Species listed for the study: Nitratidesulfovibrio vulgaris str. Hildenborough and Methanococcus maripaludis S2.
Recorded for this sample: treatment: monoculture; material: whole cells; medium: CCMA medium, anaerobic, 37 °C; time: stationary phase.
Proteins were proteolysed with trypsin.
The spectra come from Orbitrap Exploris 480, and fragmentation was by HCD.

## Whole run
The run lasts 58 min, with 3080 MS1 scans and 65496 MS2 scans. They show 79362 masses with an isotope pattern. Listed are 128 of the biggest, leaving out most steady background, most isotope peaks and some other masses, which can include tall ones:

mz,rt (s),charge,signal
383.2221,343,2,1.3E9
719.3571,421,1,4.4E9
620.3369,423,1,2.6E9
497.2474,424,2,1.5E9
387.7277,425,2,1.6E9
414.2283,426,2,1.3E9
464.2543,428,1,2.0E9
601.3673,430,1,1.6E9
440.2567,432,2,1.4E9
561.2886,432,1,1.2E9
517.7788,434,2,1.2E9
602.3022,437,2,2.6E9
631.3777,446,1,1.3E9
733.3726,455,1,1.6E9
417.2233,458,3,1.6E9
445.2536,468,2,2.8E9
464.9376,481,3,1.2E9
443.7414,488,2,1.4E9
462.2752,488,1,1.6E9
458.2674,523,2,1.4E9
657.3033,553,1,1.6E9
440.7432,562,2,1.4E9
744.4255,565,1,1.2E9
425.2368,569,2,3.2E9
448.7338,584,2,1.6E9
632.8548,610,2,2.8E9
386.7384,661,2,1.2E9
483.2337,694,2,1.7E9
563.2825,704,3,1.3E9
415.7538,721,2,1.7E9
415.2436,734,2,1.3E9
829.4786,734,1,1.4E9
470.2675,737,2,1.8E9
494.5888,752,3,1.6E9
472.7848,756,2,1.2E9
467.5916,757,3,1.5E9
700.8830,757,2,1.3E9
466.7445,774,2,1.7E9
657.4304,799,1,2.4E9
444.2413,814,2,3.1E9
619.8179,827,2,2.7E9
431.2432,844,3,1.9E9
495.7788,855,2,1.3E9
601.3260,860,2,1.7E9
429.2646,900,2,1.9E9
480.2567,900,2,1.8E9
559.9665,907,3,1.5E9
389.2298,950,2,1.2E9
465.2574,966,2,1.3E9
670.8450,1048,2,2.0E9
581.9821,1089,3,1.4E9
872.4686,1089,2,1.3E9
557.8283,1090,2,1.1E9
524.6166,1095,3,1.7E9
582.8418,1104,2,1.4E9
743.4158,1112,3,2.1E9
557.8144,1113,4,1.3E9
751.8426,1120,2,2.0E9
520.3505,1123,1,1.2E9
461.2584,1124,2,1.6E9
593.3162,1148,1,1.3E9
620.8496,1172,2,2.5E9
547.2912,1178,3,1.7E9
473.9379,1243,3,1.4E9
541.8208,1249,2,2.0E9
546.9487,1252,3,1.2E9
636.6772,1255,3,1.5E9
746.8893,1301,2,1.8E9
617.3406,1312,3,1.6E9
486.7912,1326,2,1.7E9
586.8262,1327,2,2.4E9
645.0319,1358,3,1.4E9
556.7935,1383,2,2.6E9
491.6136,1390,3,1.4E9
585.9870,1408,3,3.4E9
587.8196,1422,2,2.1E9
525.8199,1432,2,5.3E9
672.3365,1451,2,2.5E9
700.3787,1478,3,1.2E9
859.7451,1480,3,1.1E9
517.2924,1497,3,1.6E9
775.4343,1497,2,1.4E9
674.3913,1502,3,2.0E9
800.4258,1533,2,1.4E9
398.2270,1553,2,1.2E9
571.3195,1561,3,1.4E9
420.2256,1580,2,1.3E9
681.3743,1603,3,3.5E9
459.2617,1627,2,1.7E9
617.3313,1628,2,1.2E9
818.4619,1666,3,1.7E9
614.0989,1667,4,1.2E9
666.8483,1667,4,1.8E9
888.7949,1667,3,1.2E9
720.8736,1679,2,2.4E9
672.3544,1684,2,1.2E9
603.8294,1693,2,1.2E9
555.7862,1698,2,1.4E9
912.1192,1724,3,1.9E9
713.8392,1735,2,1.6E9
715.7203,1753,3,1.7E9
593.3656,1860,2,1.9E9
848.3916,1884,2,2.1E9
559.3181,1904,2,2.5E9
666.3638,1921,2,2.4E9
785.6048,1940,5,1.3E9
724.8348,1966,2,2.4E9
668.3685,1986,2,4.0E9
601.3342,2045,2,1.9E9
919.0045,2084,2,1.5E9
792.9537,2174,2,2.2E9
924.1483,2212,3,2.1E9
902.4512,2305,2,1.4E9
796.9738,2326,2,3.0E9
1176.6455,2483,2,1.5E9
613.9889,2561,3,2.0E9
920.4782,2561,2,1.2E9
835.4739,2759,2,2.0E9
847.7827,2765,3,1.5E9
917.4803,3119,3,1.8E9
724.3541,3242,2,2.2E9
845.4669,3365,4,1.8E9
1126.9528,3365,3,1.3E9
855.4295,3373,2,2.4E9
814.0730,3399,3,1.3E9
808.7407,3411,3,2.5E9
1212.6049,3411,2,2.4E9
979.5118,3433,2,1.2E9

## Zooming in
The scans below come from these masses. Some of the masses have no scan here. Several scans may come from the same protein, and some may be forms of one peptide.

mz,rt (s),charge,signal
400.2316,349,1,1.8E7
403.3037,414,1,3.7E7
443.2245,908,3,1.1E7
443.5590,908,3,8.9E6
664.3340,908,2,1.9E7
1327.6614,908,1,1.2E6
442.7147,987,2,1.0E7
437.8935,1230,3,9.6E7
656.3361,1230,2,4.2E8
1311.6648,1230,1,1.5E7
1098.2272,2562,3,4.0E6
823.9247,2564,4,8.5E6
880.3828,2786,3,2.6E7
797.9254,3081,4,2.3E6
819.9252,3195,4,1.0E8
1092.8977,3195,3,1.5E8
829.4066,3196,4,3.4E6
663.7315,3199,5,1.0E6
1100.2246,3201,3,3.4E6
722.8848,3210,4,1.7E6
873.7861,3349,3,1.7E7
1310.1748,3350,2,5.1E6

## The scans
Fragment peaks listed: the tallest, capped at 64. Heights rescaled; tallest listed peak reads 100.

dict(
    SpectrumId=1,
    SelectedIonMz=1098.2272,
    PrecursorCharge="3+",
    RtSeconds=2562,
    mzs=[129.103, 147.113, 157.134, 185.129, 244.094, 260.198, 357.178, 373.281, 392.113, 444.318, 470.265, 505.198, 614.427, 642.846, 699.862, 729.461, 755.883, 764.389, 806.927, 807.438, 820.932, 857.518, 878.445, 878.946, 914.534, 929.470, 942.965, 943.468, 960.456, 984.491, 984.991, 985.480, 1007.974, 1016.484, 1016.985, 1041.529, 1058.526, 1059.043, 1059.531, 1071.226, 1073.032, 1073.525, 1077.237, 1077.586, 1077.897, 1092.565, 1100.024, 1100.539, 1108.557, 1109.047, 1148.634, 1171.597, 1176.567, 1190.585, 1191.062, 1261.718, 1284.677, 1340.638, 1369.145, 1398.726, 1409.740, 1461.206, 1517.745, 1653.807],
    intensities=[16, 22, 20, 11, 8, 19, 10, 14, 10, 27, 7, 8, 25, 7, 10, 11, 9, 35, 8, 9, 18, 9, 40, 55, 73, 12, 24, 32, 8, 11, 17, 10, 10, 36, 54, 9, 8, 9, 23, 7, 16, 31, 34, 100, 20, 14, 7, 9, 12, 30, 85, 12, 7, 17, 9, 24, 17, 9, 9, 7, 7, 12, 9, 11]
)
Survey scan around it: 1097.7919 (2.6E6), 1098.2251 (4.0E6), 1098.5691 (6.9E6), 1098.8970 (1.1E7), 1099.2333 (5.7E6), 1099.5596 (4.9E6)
Fragment assignments: 147.113 = y1 +K, 260.198 = y2 +I, 373.281 = y3 +L, 444.318 = y4 +A, 614.427 = y6 +GI, 857.518 = y8 +QD, 914.534 = y9 +G, 1077.586 = y10 +Y, 1148.634 = y11 +A, 1261.718 = y12 +I, 185.129 = b2 +AL, 929.470 = b8, 1171.597 = b10 +EL, 1284.677 = b11 +L, 642.846 = b11(2+), 1398.726 = b12 +N, 699.862 = b12(2+), 764.389 = b13(2+) +E, 820.932 = b14(2+) +I, 878.445 = b15(2+) +D, 942.965 = b16(2+) +E, 1016.484 = b17(2+) +M(+15.99), 1073.032 = b18(2+) +I, 129.103 = y1-H2O, 1007.974 = b17-NH3(2+), 1100.024 = b19-NH3(2+), 157.134 = a2, 244.094 = NE internal, 357.178 = LNE internal, 392.113 = DEM(+15.99) internal, 470.265 = ELLN internal, 505.198 = IDEM(+15.99) internal, 878.946 = b15(2+) isotope, 943.468 = b16(2+) isotope, 1016.985 = b17(2+) isotope, 1073.525 = b18(2+) isotope
Putative peptide: ALSEEKRDELLNEIDEM(+15.99)IAYGQDGIALIK
How sure: 0.99
From: F420-non-reducing hydrogenase subunit alpha (vhuA, Q6LWL5)

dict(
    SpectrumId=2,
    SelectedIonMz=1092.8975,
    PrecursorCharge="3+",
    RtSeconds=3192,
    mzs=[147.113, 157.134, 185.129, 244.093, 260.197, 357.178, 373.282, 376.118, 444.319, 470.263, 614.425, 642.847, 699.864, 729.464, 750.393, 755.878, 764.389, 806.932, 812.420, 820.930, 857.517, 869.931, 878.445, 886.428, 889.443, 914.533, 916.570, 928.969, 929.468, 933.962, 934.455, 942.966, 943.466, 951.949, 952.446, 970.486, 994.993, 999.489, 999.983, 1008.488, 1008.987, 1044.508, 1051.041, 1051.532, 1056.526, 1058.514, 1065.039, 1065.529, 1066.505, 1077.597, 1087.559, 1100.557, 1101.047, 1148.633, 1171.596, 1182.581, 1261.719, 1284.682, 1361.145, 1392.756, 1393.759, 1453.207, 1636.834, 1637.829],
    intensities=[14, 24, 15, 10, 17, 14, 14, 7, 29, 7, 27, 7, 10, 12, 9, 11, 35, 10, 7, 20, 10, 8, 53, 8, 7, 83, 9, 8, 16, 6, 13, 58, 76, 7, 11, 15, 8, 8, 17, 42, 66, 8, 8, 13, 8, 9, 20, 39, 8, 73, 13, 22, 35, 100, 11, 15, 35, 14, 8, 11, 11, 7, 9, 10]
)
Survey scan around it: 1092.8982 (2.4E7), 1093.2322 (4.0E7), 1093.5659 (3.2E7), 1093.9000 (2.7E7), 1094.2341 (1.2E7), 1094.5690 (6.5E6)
Compared with scan 1, this peptide measures about 15.99 Da lighter. Recurring here: that scan's y3, y4, y6, y8, y9, y10, y11 and y12. Moved by the same mass, divided by the ion's charge: scan 1's b17(2+) to 1008.488.
Fragment assignments: 147.113 = y1 +K, 260.197 = y2 +I, 373.282 = y3 +L, 444.319 = y4 +A, 614.425 = y6 +GI, 857.517 = y8 +QD, 914.533 = y9 +G, 1077.597 = y10 +Y, 1148.633 = y11 +A, 1261.719 = y12 +I, 1392.756 = y13 +M, 1636.834 = y15 +DE, 185.129 = b2 +AL, 929.468 = b8, 1058.514 = b9 +E, 1171.596 = b10 +L, 1284.682 = b11 +L, 642.847 = b11(2+), 699.864 = b12(2+) +N, 764.389 = b13(2+) +E, 820.930 = b14(2+) +I, 878.445 = b15(2+) +D, 942.966 = b16(2+) +E, 1008.488 = b17(2+) +M, 755.878 = b13-NH3(2+), 812.420 = b14-NH3(2+), 869.931 = b15-NH3(2+), 933.962 = b16-H2O(2+), 934.455 = b16-NH3(2+), 999.489 = b17-H2O(2+), 157.134 = a2, 244.093 = NE internal, 357.178 = LNE internal, 376.118 = DEM internal, 470.263 = ELLN internal, 943.466 = b16(2+) isotope, 999.983 = b17-H2O(2+) isotope, 1008.987 = b17(2+) isotope, 1393.759 = y13 isotope, 1637.829 = y15 isotope
Putative peptide: ALSEEKRDELLNEIDEMIAYGQDGIALIK
How sure: 0.99
From: F420-non-reducing hydrogenase subunit alpha (vhuA, Q6LWL5)

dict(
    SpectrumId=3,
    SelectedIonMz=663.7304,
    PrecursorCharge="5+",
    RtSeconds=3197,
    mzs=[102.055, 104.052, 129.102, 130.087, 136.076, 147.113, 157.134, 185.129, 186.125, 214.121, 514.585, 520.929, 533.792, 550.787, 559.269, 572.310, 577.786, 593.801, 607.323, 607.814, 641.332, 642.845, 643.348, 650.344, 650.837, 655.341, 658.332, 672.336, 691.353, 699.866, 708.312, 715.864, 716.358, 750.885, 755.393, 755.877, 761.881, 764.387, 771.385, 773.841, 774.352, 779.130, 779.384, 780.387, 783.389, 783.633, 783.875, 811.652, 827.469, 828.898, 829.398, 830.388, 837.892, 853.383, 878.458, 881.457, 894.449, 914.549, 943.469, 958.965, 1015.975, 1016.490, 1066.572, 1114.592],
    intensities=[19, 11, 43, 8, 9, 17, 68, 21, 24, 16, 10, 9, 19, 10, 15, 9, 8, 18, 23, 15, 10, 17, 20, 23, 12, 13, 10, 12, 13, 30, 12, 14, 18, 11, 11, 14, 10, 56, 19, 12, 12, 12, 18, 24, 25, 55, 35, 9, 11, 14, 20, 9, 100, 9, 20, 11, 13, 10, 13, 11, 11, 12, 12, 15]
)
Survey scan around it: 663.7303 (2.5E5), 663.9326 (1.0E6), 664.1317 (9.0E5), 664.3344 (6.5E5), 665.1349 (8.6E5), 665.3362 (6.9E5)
Fragment assignments: 147.113 = y1 +K, 593.801 = y11(2+), 650.344 = y12(2+) +I, 715.864 = y13(2+) +M, 780.387 = y14(2+) +E, 837.892 = y15(2+) +D, 894.449 = y16(2+) +I, 958.965 = y17(2+) +E, 1015.975 = y18(2+) +N, 185.129 = b2 +AL, 658.332 = b6, 642.845 = b11(2+), 699.866 = b12(2+) +N, 764.387 = b13(2+) +E, 878.458 = b15(2+) +ID, 129.102 = y1-H2O, 130.087 = y1-NH3, 641.332 = y12-H2O(2+), 771.385 = y14-H2O(2+), 828.898 = y15-H2O(2+), 577.786 = b10-NH3(2+), 691.353 = b12-NH3(2+), 755.393 = b13-H2O(2+), 755.877 = b13-NH3(2+), 157.134 = a2, 102.055 = E immonium, 104.052 = M immonium, 136.076 = Y immonium, 643.348 = b11(2+) isotope, 829.398 = y15-H2O(2+) isotope
Putative peptide: ALSEEKRDELLNEIDEMIAYGQDGIALIK plus a calcium ion in place of two protons (+37.947 Da), site not determined
How sure: 0.40
From: F420-non-reducing hydrogenase subunit alpha (vhuA, Q6LWL5), if the peptide is right

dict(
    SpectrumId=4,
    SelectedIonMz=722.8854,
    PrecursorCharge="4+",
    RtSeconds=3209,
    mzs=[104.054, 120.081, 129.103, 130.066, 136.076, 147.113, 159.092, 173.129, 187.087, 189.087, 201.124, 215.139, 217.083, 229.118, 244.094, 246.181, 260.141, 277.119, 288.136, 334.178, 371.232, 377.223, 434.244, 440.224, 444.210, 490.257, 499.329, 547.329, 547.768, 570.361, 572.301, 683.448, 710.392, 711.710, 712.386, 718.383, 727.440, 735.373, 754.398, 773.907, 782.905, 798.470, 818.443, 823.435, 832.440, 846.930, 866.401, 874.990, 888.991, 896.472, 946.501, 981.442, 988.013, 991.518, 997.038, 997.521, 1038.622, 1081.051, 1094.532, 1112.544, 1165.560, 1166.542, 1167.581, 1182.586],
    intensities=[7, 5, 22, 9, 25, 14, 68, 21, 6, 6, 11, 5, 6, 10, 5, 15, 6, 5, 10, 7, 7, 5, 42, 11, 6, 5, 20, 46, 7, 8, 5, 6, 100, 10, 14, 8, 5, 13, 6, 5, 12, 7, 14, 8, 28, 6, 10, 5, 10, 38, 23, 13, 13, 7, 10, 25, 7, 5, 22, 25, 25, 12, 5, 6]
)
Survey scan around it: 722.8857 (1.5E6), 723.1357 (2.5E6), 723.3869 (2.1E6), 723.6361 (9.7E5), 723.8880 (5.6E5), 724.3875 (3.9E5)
Fragment assignments: 147.113 = y1 +K, 246.181 = y2 +V, 377.223 = y3 +M, 434.244 = y4 +G, 547.329 = y5 +L, 710.392 = y6 +Y, 896.472 = y7 +W, 997.521 = y8 +T, 1112.544 = y9 +D, 201.124 = b2 +SL, 444.210 = b4 +NE, 572.301 = b5 +K, 735.373 = b6 +Y, 866.401 = b7 +M, 981.442 = b8 +D, 1094.532 = b9 +L, 547.768 = b9(2+), 1165.560 = b10 +A, 754.398 = b13(2+) +KTL, 782.905 = b14(2+) +G, 832.440 = b15(2+) +V, 888.991 = b16(2+) +I, 946.501 = b17(2+) +D, 997.038 = b18(2+) +T, 129.103 = y1-H2O, 440.224 = y7-NH3(2+), 490.257 = y8-H2O(2+), 773.907 = b14-H2O(2+), 823.435 = b15-H2O(2+), 988.013 = b18-H2O(2+), 1081.051 = b19-H2O(2+), 173.129 = a2, 718.383 = precursor-H2O(4+), 189.087 = DT-CO internal, 215.139 = TL internal, 217.083 = DT internal, 229.118 = DL internal, 244.094 = NE internal, 260.141 = TW-CO internal, 288.136 = TW internal, 334.178 = YLG internal, 371.232 = TLGV internal, 104.054 = M immonium, 136.076 = Y immonium, 159.092 = W immonium
Putative peptide: SLNEKYMDLAKTLGVIDTWYLGMVK
How sure: 0.95
From: F420-non-reducing hydrogenase subunit alpha (vhuA, Q6LWL5)

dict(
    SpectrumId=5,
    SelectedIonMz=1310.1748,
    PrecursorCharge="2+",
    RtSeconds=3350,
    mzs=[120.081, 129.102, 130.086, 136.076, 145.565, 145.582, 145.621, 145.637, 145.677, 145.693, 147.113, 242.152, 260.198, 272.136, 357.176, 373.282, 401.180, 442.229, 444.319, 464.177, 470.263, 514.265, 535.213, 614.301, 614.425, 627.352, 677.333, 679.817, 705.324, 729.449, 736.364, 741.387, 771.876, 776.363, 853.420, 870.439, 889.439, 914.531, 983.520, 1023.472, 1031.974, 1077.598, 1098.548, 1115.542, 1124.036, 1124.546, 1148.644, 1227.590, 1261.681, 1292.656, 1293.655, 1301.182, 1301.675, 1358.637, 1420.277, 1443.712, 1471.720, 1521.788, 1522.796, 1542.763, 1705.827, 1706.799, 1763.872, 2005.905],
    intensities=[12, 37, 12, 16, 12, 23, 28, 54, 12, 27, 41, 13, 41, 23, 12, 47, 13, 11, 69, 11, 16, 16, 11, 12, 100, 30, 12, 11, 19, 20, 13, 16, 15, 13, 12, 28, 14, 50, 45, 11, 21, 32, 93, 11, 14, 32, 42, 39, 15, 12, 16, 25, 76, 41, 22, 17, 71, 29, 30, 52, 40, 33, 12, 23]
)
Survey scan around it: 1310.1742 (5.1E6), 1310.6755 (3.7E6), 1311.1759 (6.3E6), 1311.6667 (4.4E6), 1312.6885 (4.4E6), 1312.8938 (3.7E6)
Against scan 2, this peptide measures about 657.34 Da lighter. Shared peaks include scan 2's y1, y2, y3, y4, y6, y9, y10 and y11. Shifted by that mass, divided by the ion's charge: scan 2's b8 to 272.136 (b2 here), b9 to 401.180 (b3 here), b10 to 514.265 (b4 here), b11 to 627.352 (b5 here), b17(2+) to 679.817 (b11(2+) here).
Fragment assignments: 147.113 = y1 +K, 260.198 = y2 +I, 373.282 = y3 +L, 444.319 = y4 +A, 614.425 = y6 +GI, 729.449 = y7 +D, 914.531 = y9 +GQ, 1077.598 = y10 +Y, 1148.644 = y11 +A, 1521.788 = y14 +EMI, 272.136 = b2 +RD, 401.180 = b3 +E, 514.265 = b4 +L, 627.352 = b5 +L, 741.387 = b6 +N, 870.439 = b7 +E, 983.520 = b8 +I, 1098.548 = b9 +D, 1227.590 = b10 +E, 1358.637 = b11 +M, 679.817 = b11(2+), 1471.720 = b12 +I, 736.364 = b12(2+), 1542.763 = b13 +A, 771.876 = b13(2+), 1705.827 = b14 +Y, 853.420 = b14(2+), 2005.905 = b17 +GQD, 1031.974 = b18(2+) +G, 1124.036 = b20(2+) +IA, 129.102 = y1-H2O, 130.086 = y1-NH3, 1023.472 = b18-NH3(2+), 1115.542 = b20-NH3(2+), 1443.712 = a12, 1301.182 = precursor-H2O(2+), 1301.675 = precursor-NH3(2+), 242.152 = GIA internal, 357.176 = LNE internal, 464.177 = YGQD internal, 470.263 = ELLN internal, 136.076 = Y immonium, 1124.546 = b20(2+) isotope, 1522.796 = y14 isotope
Putative peptide: RDELLNEIDEMIAYGQDGIALIK
How sure: 0.99
From: F420-non-reducing hydrogenase subunit alpha (vhuA, Q6LWL5)

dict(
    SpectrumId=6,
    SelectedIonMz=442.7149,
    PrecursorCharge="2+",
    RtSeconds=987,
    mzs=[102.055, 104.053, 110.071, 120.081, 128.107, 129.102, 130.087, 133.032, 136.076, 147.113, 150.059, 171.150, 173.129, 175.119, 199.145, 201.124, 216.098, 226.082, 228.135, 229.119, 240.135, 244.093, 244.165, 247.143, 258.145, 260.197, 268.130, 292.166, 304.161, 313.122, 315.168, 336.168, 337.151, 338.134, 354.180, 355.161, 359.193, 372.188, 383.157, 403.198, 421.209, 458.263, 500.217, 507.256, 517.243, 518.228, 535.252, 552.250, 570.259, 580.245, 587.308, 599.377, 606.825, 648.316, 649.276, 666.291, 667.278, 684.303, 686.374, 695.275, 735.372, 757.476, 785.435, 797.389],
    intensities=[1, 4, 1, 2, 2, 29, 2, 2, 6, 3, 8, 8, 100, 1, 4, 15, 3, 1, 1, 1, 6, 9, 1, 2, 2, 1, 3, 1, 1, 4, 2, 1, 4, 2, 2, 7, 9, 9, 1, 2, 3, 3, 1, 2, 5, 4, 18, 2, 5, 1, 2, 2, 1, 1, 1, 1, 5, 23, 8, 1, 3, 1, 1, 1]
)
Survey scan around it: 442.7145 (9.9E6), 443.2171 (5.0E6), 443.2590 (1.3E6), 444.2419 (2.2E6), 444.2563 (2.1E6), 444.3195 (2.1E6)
Fragment assignments: 150.059 = y1 +M, 313.122 = y2 +Y, 570.259 = y4 +EK, 684.303 = y5 +N, 797.389 = y6 +L, 201.124 = b2 +SL, 315.168 = b3 +N, 735.372 = b6 +EKY, 552.250 = y4-H2O, 666.291 = y5-H2O, 667.278 = y5-NH3, 173.129 = a2, 216.098 = NE-CO internal, 226.082 = NE-H2O internal, 228.135 = LN internal, 240.135 = EK-H2O internal, 244.093 = NE internal, 258.145 = EK internal, 292.166 = KY internal, 354.180 = NEK-H2O internal, 372.188 = NEK internal, 403.198 = EKY-H2O internal, 421.209 = EKY internal, 535.252 = NEKY internal, 102.055 = E immonium, 104.053 = M immonium, 136.076 = Y immonium
Putative peptide: SLNEKYM
How sure: 0.95
From: F420-non-reducing hydrogenase subunit alpha (vhuA, Q6LWL5)

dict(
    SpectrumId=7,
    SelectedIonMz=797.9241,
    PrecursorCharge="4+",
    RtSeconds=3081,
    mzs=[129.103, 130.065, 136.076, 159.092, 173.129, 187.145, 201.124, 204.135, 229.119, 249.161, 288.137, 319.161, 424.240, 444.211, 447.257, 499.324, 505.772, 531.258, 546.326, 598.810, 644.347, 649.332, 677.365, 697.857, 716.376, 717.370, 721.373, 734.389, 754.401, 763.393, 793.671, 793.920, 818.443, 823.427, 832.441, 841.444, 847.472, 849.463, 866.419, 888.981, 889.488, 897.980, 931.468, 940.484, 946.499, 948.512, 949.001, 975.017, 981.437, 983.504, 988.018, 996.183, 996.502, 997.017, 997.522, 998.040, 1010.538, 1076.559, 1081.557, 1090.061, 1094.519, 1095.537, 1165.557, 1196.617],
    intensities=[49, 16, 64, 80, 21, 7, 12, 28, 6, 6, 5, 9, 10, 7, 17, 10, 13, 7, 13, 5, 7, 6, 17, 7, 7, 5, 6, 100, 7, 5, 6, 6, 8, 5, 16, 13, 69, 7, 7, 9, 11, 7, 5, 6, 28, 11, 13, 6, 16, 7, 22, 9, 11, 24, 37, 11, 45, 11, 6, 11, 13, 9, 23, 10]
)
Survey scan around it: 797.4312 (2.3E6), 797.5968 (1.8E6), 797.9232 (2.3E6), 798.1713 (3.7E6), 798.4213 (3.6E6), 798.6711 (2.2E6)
Compared with scan 4, the neutral mass is about 300.15 Da heavier. Shared peaks include scan 4's b8, b9, b10, b13(2+), b15(2+), b16(2+), b17(2+) and b18(2+). Shifted by that mass, divided by the ion's charge: scan 4's b9(2+) to 697.857 (b12(2+) here), y1 to 447.257 (y4 here), y2 to 546.326 (y5 here), y3 to 677.365 (y6 here), y4 to 734.389 (y7 here).
Fragment assignments: 204.135 = y2 +GK, 319.161 = y3 +D, 447.257 = y4 +K, 546.326 = y5 +V, 677.365 = y6 +M, 734.389 = y7 +G, 847.472 = y8 +L, 424.240 = y8(2+), 1010.538 = y9 +Y, 505.772 = y9(2+), 1196.617 = y10 +W, 598.810 = y10(2+), 649.332 = y11(2+) +T, 763.393 = y13(2+) +ID, 841.444 = y15(2+) +GV, 897.980 = y16(2+) +L, 948.512 = y17(2+) +T, 201.124 = b2 +SL, 444.211 = b4 +NE, 866.419 = b7 +KYM, 981.437 = b8 +D, 1094.519 = b9 +L, 1165.557 = b10 +A, 697.857 = b12(2+) +KT, 754.401 = b13(2+) +L, 832.441 = b15(2+) +GV, 888.981 = b16(2+) +I, 946.499 = b17(2+) +D, 997.017 = b18(2+) +T, 1090.061 = b19(2+) +W, 129.103 = y1-H2O, 716.376 = y7-H2O, 823.427 = b15-H2O(2+), 988.018 = b18-H2O(2+), 1081.557 = b19-NH3(2+), 173.129 = a2, 229.119 = DL internal, 288.137 = TW internal, 136.076 = Y immonium, 159.092 = W immonium, 889.488 = b16(2+) isotope, 997.522 = b18(2+) isotope
Putative peptide: SLNEKYMDLAKTLGVIDTWYLGMVKDGK
How sure: 0.90
From: F420-non-reducing hydrogenase subunit alpha (vhuA, Q6LWL5)

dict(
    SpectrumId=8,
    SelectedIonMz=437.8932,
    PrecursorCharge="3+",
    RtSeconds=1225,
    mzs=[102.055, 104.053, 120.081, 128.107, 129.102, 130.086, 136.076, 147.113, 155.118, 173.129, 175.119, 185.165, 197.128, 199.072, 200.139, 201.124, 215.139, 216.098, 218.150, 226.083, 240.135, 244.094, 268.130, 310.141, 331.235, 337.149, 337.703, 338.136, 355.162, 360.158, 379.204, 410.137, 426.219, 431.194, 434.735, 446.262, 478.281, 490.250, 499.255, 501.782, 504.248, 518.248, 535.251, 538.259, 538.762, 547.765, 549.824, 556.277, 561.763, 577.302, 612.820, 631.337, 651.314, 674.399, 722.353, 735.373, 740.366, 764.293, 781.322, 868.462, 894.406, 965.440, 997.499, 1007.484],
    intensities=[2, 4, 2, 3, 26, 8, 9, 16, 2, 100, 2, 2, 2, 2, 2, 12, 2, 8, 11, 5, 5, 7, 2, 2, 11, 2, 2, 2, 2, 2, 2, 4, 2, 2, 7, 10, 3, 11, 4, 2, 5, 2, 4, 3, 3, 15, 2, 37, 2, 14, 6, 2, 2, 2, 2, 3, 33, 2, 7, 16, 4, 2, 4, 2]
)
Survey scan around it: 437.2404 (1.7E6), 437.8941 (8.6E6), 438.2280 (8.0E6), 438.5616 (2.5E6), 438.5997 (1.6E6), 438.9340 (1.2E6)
Against scan 6, the neutral mass is about 427.24 Da heavier. Recurring here: scan 6's b2 and b6. Shifted by that mass: scan 6's y1 to 577.302 (y5 here), y2 to 740.366 (y6 here), y4 to 997.499 (y8 here).
Fragment assignments: 147.113 = y1 +K, 218.150 = y2 +A, 331.235 = y3 +L, 446.262 = y4 +D, 577.302 = y5 +M, 740.366 = y6 +Y, 868.462 = y7 +K, 434.735 = y7(2+), 997.499 = y8 +E, 499.255 = y8(2+), 556.277 = y9(2+) +N, 612.820 = y10(2+) +L, 201.124 = b2 +SL, 735.373 = b6, 547.765 = b9(2+) +MDL, 129.102 = y1-H2O, 130.086 = y1-NH3, 200.139 = y2-H2O, 722.353 = y6-H2O, 426.219 = y7-NH3(2+), 490.250 = y8-H2O(2+), 538.762 = b9-H2O(2+), 173.129 = a2, 216.098 = NE-CO internal, 226.083 = NE-H2O internal, 244.094 = NE internal, 360.158 = MDL internal, 410.137 = YMD internal, 431.194 = MDLA internal, 535.251 = NEKY internal, 102.055 = E immonium, 104.053 = M immonium, 136.076 = Y immonium
Putative peptide: SLNEKYMDLAK
How sure: 0.99
From: F420-non-reducing hydrogenase subunit alpha (vhuA, Q6LWL5)

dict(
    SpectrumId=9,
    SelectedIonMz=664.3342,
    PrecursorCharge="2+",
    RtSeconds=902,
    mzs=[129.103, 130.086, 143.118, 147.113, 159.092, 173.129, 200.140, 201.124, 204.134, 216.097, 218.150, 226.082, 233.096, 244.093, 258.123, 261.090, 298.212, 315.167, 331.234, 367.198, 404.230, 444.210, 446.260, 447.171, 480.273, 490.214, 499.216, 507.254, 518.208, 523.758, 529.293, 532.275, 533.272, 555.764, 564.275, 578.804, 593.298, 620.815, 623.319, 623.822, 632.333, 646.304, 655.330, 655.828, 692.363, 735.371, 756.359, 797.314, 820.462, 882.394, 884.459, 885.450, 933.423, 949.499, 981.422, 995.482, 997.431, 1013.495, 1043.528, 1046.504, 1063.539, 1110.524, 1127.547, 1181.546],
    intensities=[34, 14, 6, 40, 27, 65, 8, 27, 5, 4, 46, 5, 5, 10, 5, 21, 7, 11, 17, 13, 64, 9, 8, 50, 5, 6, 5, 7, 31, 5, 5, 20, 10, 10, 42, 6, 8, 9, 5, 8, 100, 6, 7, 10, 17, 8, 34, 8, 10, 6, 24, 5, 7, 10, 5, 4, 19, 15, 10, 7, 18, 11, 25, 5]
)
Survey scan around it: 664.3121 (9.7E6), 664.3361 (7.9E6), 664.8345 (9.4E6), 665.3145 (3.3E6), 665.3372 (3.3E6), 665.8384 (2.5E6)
Against scan 8, this peptide measures about 16.00 Da heavier. The peaks in common include that scan's b2, b6, y1, y2, y3 and y4. Moved by the same mass, divided by the ion's charge: that scan's b9(2+) to 555.764, y5 to 593.298, y6 to 756.359, y7 to 884.459, y8 to 1013.495.
Fragment assignments: 147.113 = y1 +K, 218.150 = y2 +A, 331.234 = y3 +L, 446.260 = y4 +D, 593.298 = y5 +M(+15.99), 756.359 = y6 +Y, 884.459 = y7 +K, 1013.495 = y8 +E, 507.254 = y8(2+), 1127.547 = y9 +N, 564.275 = y9(2+), 620.815 = y10(2+) +L, 201.124 = b2 +SL, 315.167 = b3 +N, 444.210 = b4 +E, 735.371 = b6 +KY, 882.394 = b7 +M(+15.99), 997.431 = b8 +D, 499.216 = b8(2+), 1110.524 = b9 +L, 555.764 = b9(2+), 1181.546 = b10 +A, 129.103 = y1-H2O, 130.086 = y1-NH3, 200.140 = y2-H2O, 692.363 = y6-CH4SO, 820.462 = y7-CH4SO, 949.499 = y8-CH4SO, 995.482 = y8-H2O, 1063.539 = y9-CH4SO, 532.275 = y9-CH4SO(2+), 490.214 = b8-H2O(2+), 173.129 = a2, 632.333 = precursor-CH4SO(2+), 655.330 = precursor-H2O(2+), 655.828 = precursor-NH3(2+), 216.097 = NE-CO internal, 226.082 = NE-H2O internal, 244.093 = NE internal
Putative peptide: SLNEKYM(+15.99)DLAK
How sure: 0.99
From: F420-non-reducing hydrogenase subunit alpha (vhuA, Q6LWL5)

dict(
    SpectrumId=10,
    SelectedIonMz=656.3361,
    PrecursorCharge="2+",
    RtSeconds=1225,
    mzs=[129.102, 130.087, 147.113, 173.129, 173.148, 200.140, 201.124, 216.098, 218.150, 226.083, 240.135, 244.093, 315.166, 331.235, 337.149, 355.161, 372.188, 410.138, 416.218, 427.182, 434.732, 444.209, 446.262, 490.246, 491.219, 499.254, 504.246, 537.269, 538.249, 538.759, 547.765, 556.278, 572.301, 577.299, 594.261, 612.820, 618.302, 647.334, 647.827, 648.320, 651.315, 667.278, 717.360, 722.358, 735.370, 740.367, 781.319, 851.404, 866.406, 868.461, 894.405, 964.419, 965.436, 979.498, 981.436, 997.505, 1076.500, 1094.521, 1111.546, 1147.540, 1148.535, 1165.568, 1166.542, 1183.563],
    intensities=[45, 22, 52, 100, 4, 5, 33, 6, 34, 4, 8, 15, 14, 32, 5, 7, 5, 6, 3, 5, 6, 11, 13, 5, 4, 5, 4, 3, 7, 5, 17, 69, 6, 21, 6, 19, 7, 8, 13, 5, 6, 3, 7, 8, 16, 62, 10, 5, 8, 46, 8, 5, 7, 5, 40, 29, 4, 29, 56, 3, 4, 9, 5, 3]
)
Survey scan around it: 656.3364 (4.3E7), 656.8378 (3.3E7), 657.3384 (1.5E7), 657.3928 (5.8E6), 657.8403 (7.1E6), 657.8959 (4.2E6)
Same neutral mass as scan 8, at another charge and at about the same time. Shared peaks include scan 8's y5, y6, y7, y7(2+), y8, y8(2+), y9(2+) and y10(2+).
Fragment assignments: 147.113 = y1 +K, 218.150 = y2 +A, 331.235 = y3 +L, 446.262 = y4 +D, 577.299 = y5 +M, 740.367 = y6 +Y, 868.461 = y7 +K, 434.732 = y7(2+), 997.505 = y8 +E, 499.254 = y8(2+), 1111.546 = y9 +N, 556.278 = y9(2+), 612.820 = y10(2+) +L, 201.124 = b2 +SL, 315.166 = b3 +N, 444.209 = b4 +E, 572.301 = b5 +K, 735.370 = b6 +Y, 866.406 = b7 +M, 981.436 = b8 +D, 491.219 = b8(2+), 1094.521 = b9 +L, 547.765 = b9(2+), 1165.568 = b10 +A, 129.102 = y1-H2O, 130.087 = y1-NH3, 200.140 = y2-H2O, 722.358 = y6-H2O, 979.498 = y8-H2O, 490.246 = y8-H2O(2+), 427.182 = b4-NH3, 717.360 = b6-H2O, 1076.500 = b9-H2O, 538.759 = b9-H2O(2+), 1147.540 = b10-H2O, 1148.535 = b10-NH3, 173.129 = a2, 416.218 = a4, 647.334 = precursor-H2O(2+), 647.827 = precursor-NH3(2+), 216.098 = NE-CO internal, 226.083 = NE-H2O internal, 244.093 = NE internal, 372.188 = NEK internal, 410.138 = YMD internal
Putative peptide: SLNEKYMDLAK
How sure: 0.99
From: F420-non-reducing hydrogenase subunit alpha (vhuA, Q6LWL5)

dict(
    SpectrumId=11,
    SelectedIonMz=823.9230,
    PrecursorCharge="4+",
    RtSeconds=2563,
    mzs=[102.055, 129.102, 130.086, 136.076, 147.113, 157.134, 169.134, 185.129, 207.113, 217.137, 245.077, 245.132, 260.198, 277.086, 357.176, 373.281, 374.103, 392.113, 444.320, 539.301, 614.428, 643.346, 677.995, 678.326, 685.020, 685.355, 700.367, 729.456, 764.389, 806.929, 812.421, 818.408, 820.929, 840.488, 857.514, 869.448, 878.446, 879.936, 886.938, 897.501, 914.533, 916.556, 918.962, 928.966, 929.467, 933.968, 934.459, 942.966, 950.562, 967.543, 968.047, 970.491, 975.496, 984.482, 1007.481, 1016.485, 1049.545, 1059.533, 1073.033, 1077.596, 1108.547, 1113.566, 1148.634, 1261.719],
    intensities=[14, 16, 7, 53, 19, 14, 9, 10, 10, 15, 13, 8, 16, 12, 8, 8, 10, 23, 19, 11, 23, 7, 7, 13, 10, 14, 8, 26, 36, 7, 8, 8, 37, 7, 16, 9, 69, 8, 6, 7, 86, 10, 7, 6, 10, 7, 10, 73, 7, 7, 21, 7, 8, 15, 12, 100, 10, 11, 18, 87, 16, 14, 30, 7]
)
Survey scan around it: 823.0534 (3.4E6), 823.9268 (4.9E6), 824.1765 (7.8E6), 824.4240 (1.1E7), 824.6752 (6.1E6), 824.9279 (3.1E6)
The same neutral mass as scan 1, at another charge and at about the same time. Shared peaks include that scan's y3, y4, y6, y8, y9, y10, y11 and y12.
Fragment assignments: 147.113 = y1 +K, 260.198 = y2 +I, 373.281 = y3 +L, 444.320 = y4 +A, 614.428 = y6 +GI, 729.456 = y7 +D, 857.514 = y8 +Q, 914.533 = y9 +G, 1077.596 = y10 +Y, 539.301 = y10(2+), 1148.634 = y11 +A, 1261.719 = y12 +I, 185.129 = b2 +AL, 929.467 = b8, 764.389 = b13(2+), 820.929 = b14(2+) +I, 878.446 = b15(2+) +D, 942.966 = b16(2+) +E, 1016.485 = b17(2+) +M(+15.99), 677.995 = b17(3+), 1073.033 = b18(2+) +I, 1108.547 = b19(2+) +A, 129.102 = y1-H2O, 130.086 = y1-NH3, 840.488 = y8-NH3, 897.501 = y9-NH3, 818.408 = y15-NH3(2+), 812.421 = b14-NH3(2+), 869.448 = b15-H2O(2+), 933.968 = b16-H2O(2+), 934.459 = b16-NH3(2+), 1007.481 = b17-H2O(2+), 157.134 = a2, 245.077 = DE internal, 277.086 = EM(+15.99) internal, 357.176 = LNE internal, 374.103 = DEM(+15.99)-H2O internal, 392.113 = DEM(+15.99) internal, 102.055 = E immonium, 136.076 = Y immonium, 678.326 = b17(3+) isotope
Putative peptide: ALSEEKRDELLNEIDEM(+15.99)IAYGQDGIALIK
How sure: 0.99
From: F420-non-reducing hydrogenase subunit alpha (vhuA, Q6LWL5)

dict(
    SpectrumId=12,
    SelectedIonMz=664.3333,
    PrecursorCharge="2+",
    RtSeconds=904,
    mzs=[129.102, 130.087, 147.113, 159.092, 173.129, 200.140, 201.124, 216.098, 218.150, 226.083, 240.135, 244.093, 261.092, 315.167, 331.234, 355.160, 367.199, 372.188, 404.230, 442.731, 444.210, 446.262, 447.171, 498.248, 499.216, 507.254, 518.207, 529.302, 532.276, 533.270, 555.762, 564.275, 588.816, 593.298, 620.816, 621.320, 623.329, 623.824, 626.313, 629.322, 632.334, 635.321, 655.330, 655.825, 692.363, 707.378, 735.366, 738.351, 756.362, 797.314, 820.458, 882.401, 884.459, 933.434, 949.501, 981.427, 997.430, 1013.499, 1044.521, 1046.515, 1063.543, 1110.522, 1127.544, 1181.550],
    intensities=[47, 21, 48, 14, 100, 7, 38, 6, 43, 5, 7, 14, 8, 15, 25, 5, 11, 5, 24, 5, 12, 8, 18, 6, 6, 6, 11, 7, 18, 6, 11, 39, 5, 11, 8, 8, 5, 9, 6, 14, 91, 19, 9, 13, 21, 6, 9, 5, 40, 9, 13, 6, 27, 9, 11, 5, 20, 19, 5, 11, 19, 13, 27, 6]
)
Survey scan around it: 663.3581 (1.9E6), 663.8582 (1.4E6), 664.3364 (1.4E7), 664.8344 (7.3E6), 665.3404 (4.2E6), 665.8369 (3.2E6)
The same precursor as scan 9 and at about the same time. Recurring here: that scan's y5, y6, y7, y8, y8(2+), y9, y9(2+) and y10(2+).
Fragment assignments: 147.113 = y1 +K, 218.150 = y2 +A, 331.234 = y3 +L, 446.262 = y4 +D, 593.298 = y5 +M(+15.99), 756.362 = y6 +Y, 884.459 = y7 +K, 442.731 = y7(2+), 1013.499 = y8 +E, 507.254 = y8(2+), 1127.544 = y9 +N, 564.275 = y9(2+), 620.816 = y10(2+) +L, 201.124 = b2 +SL, 315.167 = b3 +N, 444.210 = b4 +E, 735.366 = b6 +KY, 882.401 = b7 +M(+15.99), 997.430 = b8 +D, 499.216 = b8(2+), 1110.522 = b9 +L, 555.762 = b9(2+), 1181.550 = b10 +A, 129.102 = y1-H2O, 130.087 = y1-NH3, 200.140 = y2-H2O, 529.302 = y5-CH4SO, 692.363 = y6-CH4SO, 738.351 = y6-H2O, 820.458 = y7-CH4SO, 949.501 = y8-CH4SO, 498.248 = y8-H2O(2+), 1063.543 = y9-CH4SO, 532.276 = y9-CH4SO(2+), 588.816 = y10-CH4SO(2+), 933.434 = b8-CH4SO, 1046.515 = b9-CH4SO, 173.129 = a2, 707.378 = a6, 632.334 = precursor-CH4SO(2+), 655.330 = precursor-H2O(2+), 655.825 = precursor-NH3(2+), 216.098 = NE-CO internal, 226.083 = NE-H2O internal, 244.093 = NE internal, 372.188 = NEK internal, 621.320 = y10(2+) isotope
Putative peptide: SLNEKYM(+15.99)DLAK
How sure: 0.99
From: F420-non-reducing hydrogenase subunit alpha (vhuA, Q6LWL5)

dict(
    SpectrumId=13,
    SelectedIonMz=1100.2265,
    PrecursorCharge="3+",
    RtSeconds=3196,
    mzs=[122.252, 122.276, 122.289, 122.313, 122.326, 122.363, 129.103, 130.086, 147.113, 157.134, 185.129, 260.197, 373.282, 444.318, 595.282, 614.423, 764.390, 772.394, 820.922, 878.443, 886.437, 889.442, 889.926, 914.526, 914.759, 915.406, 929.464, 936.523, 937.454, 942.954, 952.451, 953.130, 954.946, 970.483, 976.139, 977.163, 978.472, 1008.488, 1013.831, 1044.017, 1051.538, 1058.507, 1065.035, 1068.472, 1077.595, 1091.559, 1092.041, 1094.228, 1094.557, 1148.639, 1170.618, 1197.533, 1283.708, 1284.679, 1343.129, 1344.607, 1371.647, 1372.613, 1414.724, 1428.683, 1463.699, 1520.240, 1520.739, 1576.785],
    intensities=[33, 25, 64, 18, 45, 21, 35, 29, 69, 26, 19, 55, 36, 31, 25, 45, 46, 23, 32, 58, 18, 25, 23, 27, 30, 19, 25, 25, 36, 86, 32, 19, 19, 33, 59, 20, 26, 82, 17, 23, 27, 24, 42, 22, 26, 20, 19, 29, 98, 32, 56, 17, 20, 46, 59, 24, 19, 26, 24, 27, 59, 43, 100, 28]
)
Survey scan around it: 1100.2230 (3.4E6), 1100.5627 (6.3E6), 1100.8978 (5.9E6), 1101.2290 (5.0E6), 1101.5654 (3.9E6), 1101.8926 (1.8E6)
Relative to scan 2, this peptide measures about 21.99 Da heavier. Recurring here: scan 2's b15(2+), b16(2+), b17(2+), y1, y2, y3, y4 and y6. Moved by the same mass: scan 2's y9 to 936.523, y11 to 1170.618, y12 to 1283.708, y13 to 1414.724.
Fragment assignments: 147.113 = y1 +K, 260.197 = y2 +I, 373.282 = y3 +L, 444.318 = y4 +A, 614.423 = y6 +GI, 936.523 = y9 +GQD(+21.98), 1170.618 = y11 +AY, 1283.708 = y12 +I, 1414.724 = y13 +M, 772.394 = y14(2+) +E, 886.437 = y16(2+) +ID, 185.129 = b2 +AL, 929.464 = b8, 1058.507 = b9 +E, 1284.679 = b11 +LL, 764.390 = b13(2+) +NE, 820.922 = b14(2+) +I, 878.443 = b15(2+) +D, 942.954 = b16(2+) +E, 1008.488 = b17(2+) +M, 1065.035 = b18(2+) +I, 1343.129 = b23(2+), 1371.647 = b24(2+) +G, 1463.699 = b26(2+) +IA, 1520.240 = b27(2+) +L, 1576.785 = b28(2+) +I, 129.103 = y1-H2O, 130.086 = y1-NH3, 1091.559 = b19-H2O(2+), 1092.041 = b19-NH3(2+), 157.134 = a2, 1094.228 = precursor-H2O(3+), 1094.557 = precursor-NH3(3+), 1520.739 = b27(2+) isotope
Putative peptide: ALSEEKRDELLNEIDEMIAYGQDGIALIK with a sodium ion in place of a proton (+21.982 Da); the site is not settled
How sure: 0.90
From: F420-non-reducing hydrogenase subunit alpha (vhuA, Q6LWL5)

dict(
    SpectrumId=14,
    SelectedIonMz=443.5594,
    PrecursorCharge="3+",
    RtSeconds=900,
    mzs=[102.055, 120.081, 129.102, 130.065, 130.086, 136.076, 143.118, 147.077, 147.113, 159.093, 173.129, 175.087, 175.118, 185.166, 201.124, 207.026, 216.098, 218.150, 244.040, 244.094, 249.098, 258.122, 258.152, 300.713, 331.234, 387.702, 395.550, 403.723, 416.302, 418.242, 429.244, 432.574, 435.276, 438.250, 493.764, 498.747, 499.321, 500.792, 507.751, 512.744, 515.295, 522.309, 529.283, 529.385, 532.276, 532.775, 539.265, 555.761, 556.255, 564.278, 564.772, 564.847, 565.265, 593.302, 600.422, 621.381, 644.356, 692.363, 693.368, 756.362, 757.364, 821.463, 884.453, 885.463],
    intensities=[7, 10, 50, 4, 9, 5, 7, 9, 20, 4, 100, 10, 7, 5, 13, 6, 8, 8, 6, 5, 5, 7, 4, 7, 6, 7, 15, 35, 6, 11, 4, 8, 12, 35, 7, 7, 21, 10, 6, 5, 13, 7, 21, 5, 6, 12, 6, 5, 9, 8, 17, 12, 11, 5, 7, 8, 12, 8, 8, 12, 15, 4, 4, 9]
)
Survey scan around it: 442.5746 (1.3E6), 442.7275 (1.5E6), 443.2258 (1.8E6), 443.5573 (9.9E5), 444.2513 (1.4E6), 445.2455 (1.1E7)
Fragment assignments: 147.113 = y1 +K, 218.150 = y2 +A, 331.234 = y3 +L, 593.302 = y5 +M(+15.99)D, 756.362 = y6 +Y, 884.453 = y7 +K, 564.278 = y9(2+) +NE, 201.124 = b2 +SL, 555.761 = b9(2+), 129.102 = y1-H2O, 130.086 = y1-NH3, 692.363 = y6-CH4SO, 532.276 = y9-CH4SO(2+), 173.129 = a2, 102.055 = E immonium, 136.076 = Y immonium, 532.775 = y9-CH4SO(2+) isotope, 693.368 = y6-CH4SO isotope, 757.364 = y6 isotope, 885.463 = y7 isotope
Putative peptide: SLNEKYM(+15.99)DLAK as its M+1 isotope
How sure: 0.99
From: F420-non-reducing hydrogenase subunit alpha (vhuA, Q6LWL5)

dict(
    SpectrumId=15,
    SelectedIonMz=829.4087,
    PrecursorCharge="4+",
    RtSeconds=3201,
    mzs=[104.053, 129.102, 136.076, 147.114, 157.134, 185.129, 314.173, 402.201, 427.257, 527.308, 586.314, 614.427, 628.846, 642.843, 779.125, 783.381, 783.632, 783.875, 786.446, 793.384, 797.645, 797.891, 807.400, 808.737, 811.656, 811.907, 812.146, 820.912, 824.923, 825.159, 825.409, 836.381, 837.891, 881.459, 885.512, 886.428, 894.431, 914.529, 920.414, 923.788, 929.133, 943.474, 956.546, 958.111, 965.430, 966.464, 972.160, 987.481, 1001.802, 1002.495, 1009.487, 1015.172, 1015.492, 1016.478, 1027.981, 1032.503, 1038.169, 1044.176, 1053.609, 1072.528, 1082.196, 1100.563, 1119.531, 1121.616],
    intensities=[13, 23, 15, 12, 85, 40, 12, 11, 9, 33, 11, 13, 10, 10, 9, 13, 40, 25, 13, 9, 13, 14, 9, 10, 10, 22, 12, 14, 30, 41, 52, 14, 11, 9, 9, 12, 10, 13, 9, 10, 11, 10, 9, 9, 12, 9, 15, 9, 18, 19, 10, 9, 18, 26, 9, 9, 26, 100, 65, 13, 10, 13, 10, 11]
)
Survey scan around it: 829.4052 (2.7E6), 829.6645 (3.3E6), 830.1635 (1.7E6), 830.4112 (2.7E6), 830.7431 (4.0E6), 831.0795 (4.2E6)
Fragment assignments: 147.114 = y1 +K, 614.427 = y6, 914.529 = y9 +GQD, 837.891 = y15(2+), 894.431 = y16(2+) +I, 1072.528 = y19(2+) +LNE, 886.428 = y23(3+), 929.133 = y24(3+) +K, 972.160 = y25(3+) +E, 1015.172 = y26(3+) +E, 1044.176 = y27(3+) +S, 783.381 = y27(4+), 811.656 = y28(4+) +L, 185.129 = b2 +AL, 642.843 = b11(2+), 1119.531 = b19(2+), 129.102 = y1-H2O, 157.134 = a2, 825.159 = precursor-NH3(4+), 104.053 = M immonium, 136.076 = Y immonium, 783.632 = y27(4+) isotope, 783.875 = y27(4+) 2nd isotope, 811.907 = y28(4+) isotope, 825.409 = precursor-NH3(4+) isotope
Putative peptide: ALSEEKRDELLNEIDEMIAYGQDGIALIK + a calcium ion in place of two protons (+37.947 Da) (site open)
How sure: 0.40
From: F420-non-reducing hydrogenase subunit alpha (vhuA, Q6LWL5), if the peptide is right

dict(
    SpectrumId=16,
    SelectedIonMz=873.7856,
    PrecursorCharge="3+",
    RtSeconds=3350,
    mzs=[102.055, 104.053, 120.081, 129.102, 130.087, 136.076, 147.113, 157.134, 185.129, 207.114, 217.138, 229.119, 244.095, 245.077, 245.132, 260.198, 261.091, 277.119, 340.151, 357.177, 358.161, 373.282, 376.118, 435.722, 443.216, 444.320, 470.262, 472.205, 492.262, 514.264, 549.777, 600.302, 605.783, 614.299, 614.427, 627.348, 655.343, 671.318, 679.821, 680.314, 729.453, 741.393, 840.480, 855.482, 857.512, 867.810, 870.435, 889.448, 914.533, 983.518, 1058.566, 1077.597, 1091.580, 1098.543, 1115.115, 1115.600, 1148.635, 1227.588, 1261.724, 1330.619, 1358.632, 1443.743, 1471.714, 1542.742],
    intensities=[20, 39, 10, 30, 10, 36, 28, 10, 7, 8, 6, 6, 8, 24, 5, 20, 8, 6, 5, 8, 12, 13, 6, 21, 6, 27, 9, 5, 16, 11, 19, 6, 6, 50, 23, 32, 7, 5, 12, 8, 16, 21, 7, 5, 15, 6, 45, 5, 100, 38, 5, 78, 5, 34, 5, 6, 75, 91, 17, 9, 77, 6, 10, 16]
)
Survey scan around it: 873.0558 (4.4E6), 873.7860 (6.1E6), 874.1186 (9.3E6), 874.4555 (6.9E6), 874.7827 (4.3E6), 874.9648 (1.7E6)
The same neutral mass as scan 5, at another charge and at about the same time. The peaks in common include that scan's y2, y3, y4, y6, y7, y9, y10 and y11.
Fragment assignments: 147.113 = y1 +K, 260.198 = y2 +I, 373.282 = y3 +L, 444.320 = y4 +A, 614.427 = y6 +GI, 729.453 = y7 +D, 857.512 = y8 +Q, 914.533 = y9 +G, 1077.597 = y10 +Y, 1148.635 = y11 +A, 1261.724 = y12 +I, 514.264 = b4, 627.348 = b5 +L, 741.393 = b6 +N, 870.435 = b7 +E, 435.722 = b7(2+), 983.518 = b8 +I, 492.262 = b8(2+), 1098.543 = b9 +D, 549.777 = b9(2+), 1227.588 = b10 +E, 614.299 = b10(2+), 1358.632 = b11 +M, 679.821 = b11(2+), 1471.714 = b12 +I, 1542.742 = b13 +A, 129.102 = y1-H2O, 130.087 = y1-NH3, 840.480 = y8-NH3, 605.783 = b10-NH3(2+), 157.134 = IA-CO internal, 185.129 = IA internal, 217.138 = MI-CO internal, 229.119 = ID internal, 244.095 = NE internal, 245.077 = DE internal, 245.132 = MI internal, 261.091 = EM internal, 340.151 = DEL-H2O internal, 357.177 = LNE internal, 358.161 = DEL internal, 376.118 = DEM internal, 470.262 = ELLN internal, 472.205 = NEID internal, 102.055 = E immonium, 104.053 = M immonium, 136.076 = Y immonium
Putative peptide: RDELLNEIDEMIAYGQDGIALIK
How sure: 0.99
From: F420-non-reducing hydrogenase subunit alpha (vhuA, Q6LWL5)

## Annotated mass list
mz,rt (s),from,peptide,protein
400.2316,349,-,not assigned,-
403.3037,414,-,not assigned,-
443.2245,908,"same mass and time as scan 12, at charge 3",SLNEKYM(+15.99)DLAK,vhuA
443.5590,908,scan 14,SLNEKYM(+15.99)DLAK as its M+1 isotope,vhuA
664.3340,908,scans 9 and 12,SLNEKYM(+15.99)DLAK,vhuA
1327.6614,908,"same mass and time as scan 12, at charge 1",SLNEKYM(+15.99)DLAK,vhuA
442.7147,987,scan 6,SLNEKYM,vhuA
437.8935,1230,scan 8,SLNEKYMDLAK,vhuA
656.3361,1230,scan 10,SLNEKYMDLAK,vhuA
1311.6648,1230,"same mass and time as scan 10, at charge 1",SLNEKYMDLAK,vhuA
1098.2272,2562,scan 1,ALSEEKRDELLNEIDEM(+15.99)IAYGQDGIALIK,vhuA
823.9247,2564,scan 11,ALSEEKRDELLNEIDEM(+15.99)IAYGQDGIALIK,vhuA
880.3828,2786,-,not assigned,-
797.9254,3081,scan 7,SLNEKYMDLAKTLGVIDTWYLGMVKDGK,vhuA
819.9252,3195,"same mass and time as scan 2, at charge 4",ALSEEKRDELLNEIDEMIAYGQDGIALIK,vhuA
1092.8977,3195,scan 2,ALSEEKRDELLNEIDEMIAYGQDGIALIK,vhuA
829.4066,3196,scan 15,ALSEEKRDELLNEIDEMIAYGQDGIALIK with a calcium ion in place of two protons (+37.947 Da) (unlocalised) (only a guess),"vhuA, if the peptide is right"
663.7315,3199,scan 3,"ALSEEKRDELLNEIDEMIAYGQDGIALIK, carrying a calcium ion in place of two protons (+37.947 Da) at an undetermined site (only a guess)","vhuA, if the peptide is right"
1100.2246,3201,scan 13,ALSEEKRDELLNEIDEMIAYGQDGIALIK with a sodium ion in place of a proton (+21.982 Da) (unlocalised),vhuA
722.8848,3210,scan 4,SLNEKYMDLAKTLGVIDTWYLGMVK,vhuA
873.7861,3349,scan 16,RDELLNEIDEMIAYGQDGIALIK,vhuA
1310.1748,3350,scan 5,RDELLNEIDEMIAYGQDGIALIK,vhuA

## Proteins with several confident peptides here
- Scans 1, 2, 4, 5, 6, 7, 8, 9, 10, 11, 12, 13, 14 and 16: 6 peptides of F420-non-reducing hydrogenase subunit alpha (vhuA, Q6LWL5). These scans cover residues 175-231 of its 418 residues. Scans 3 and 15 may belong here too.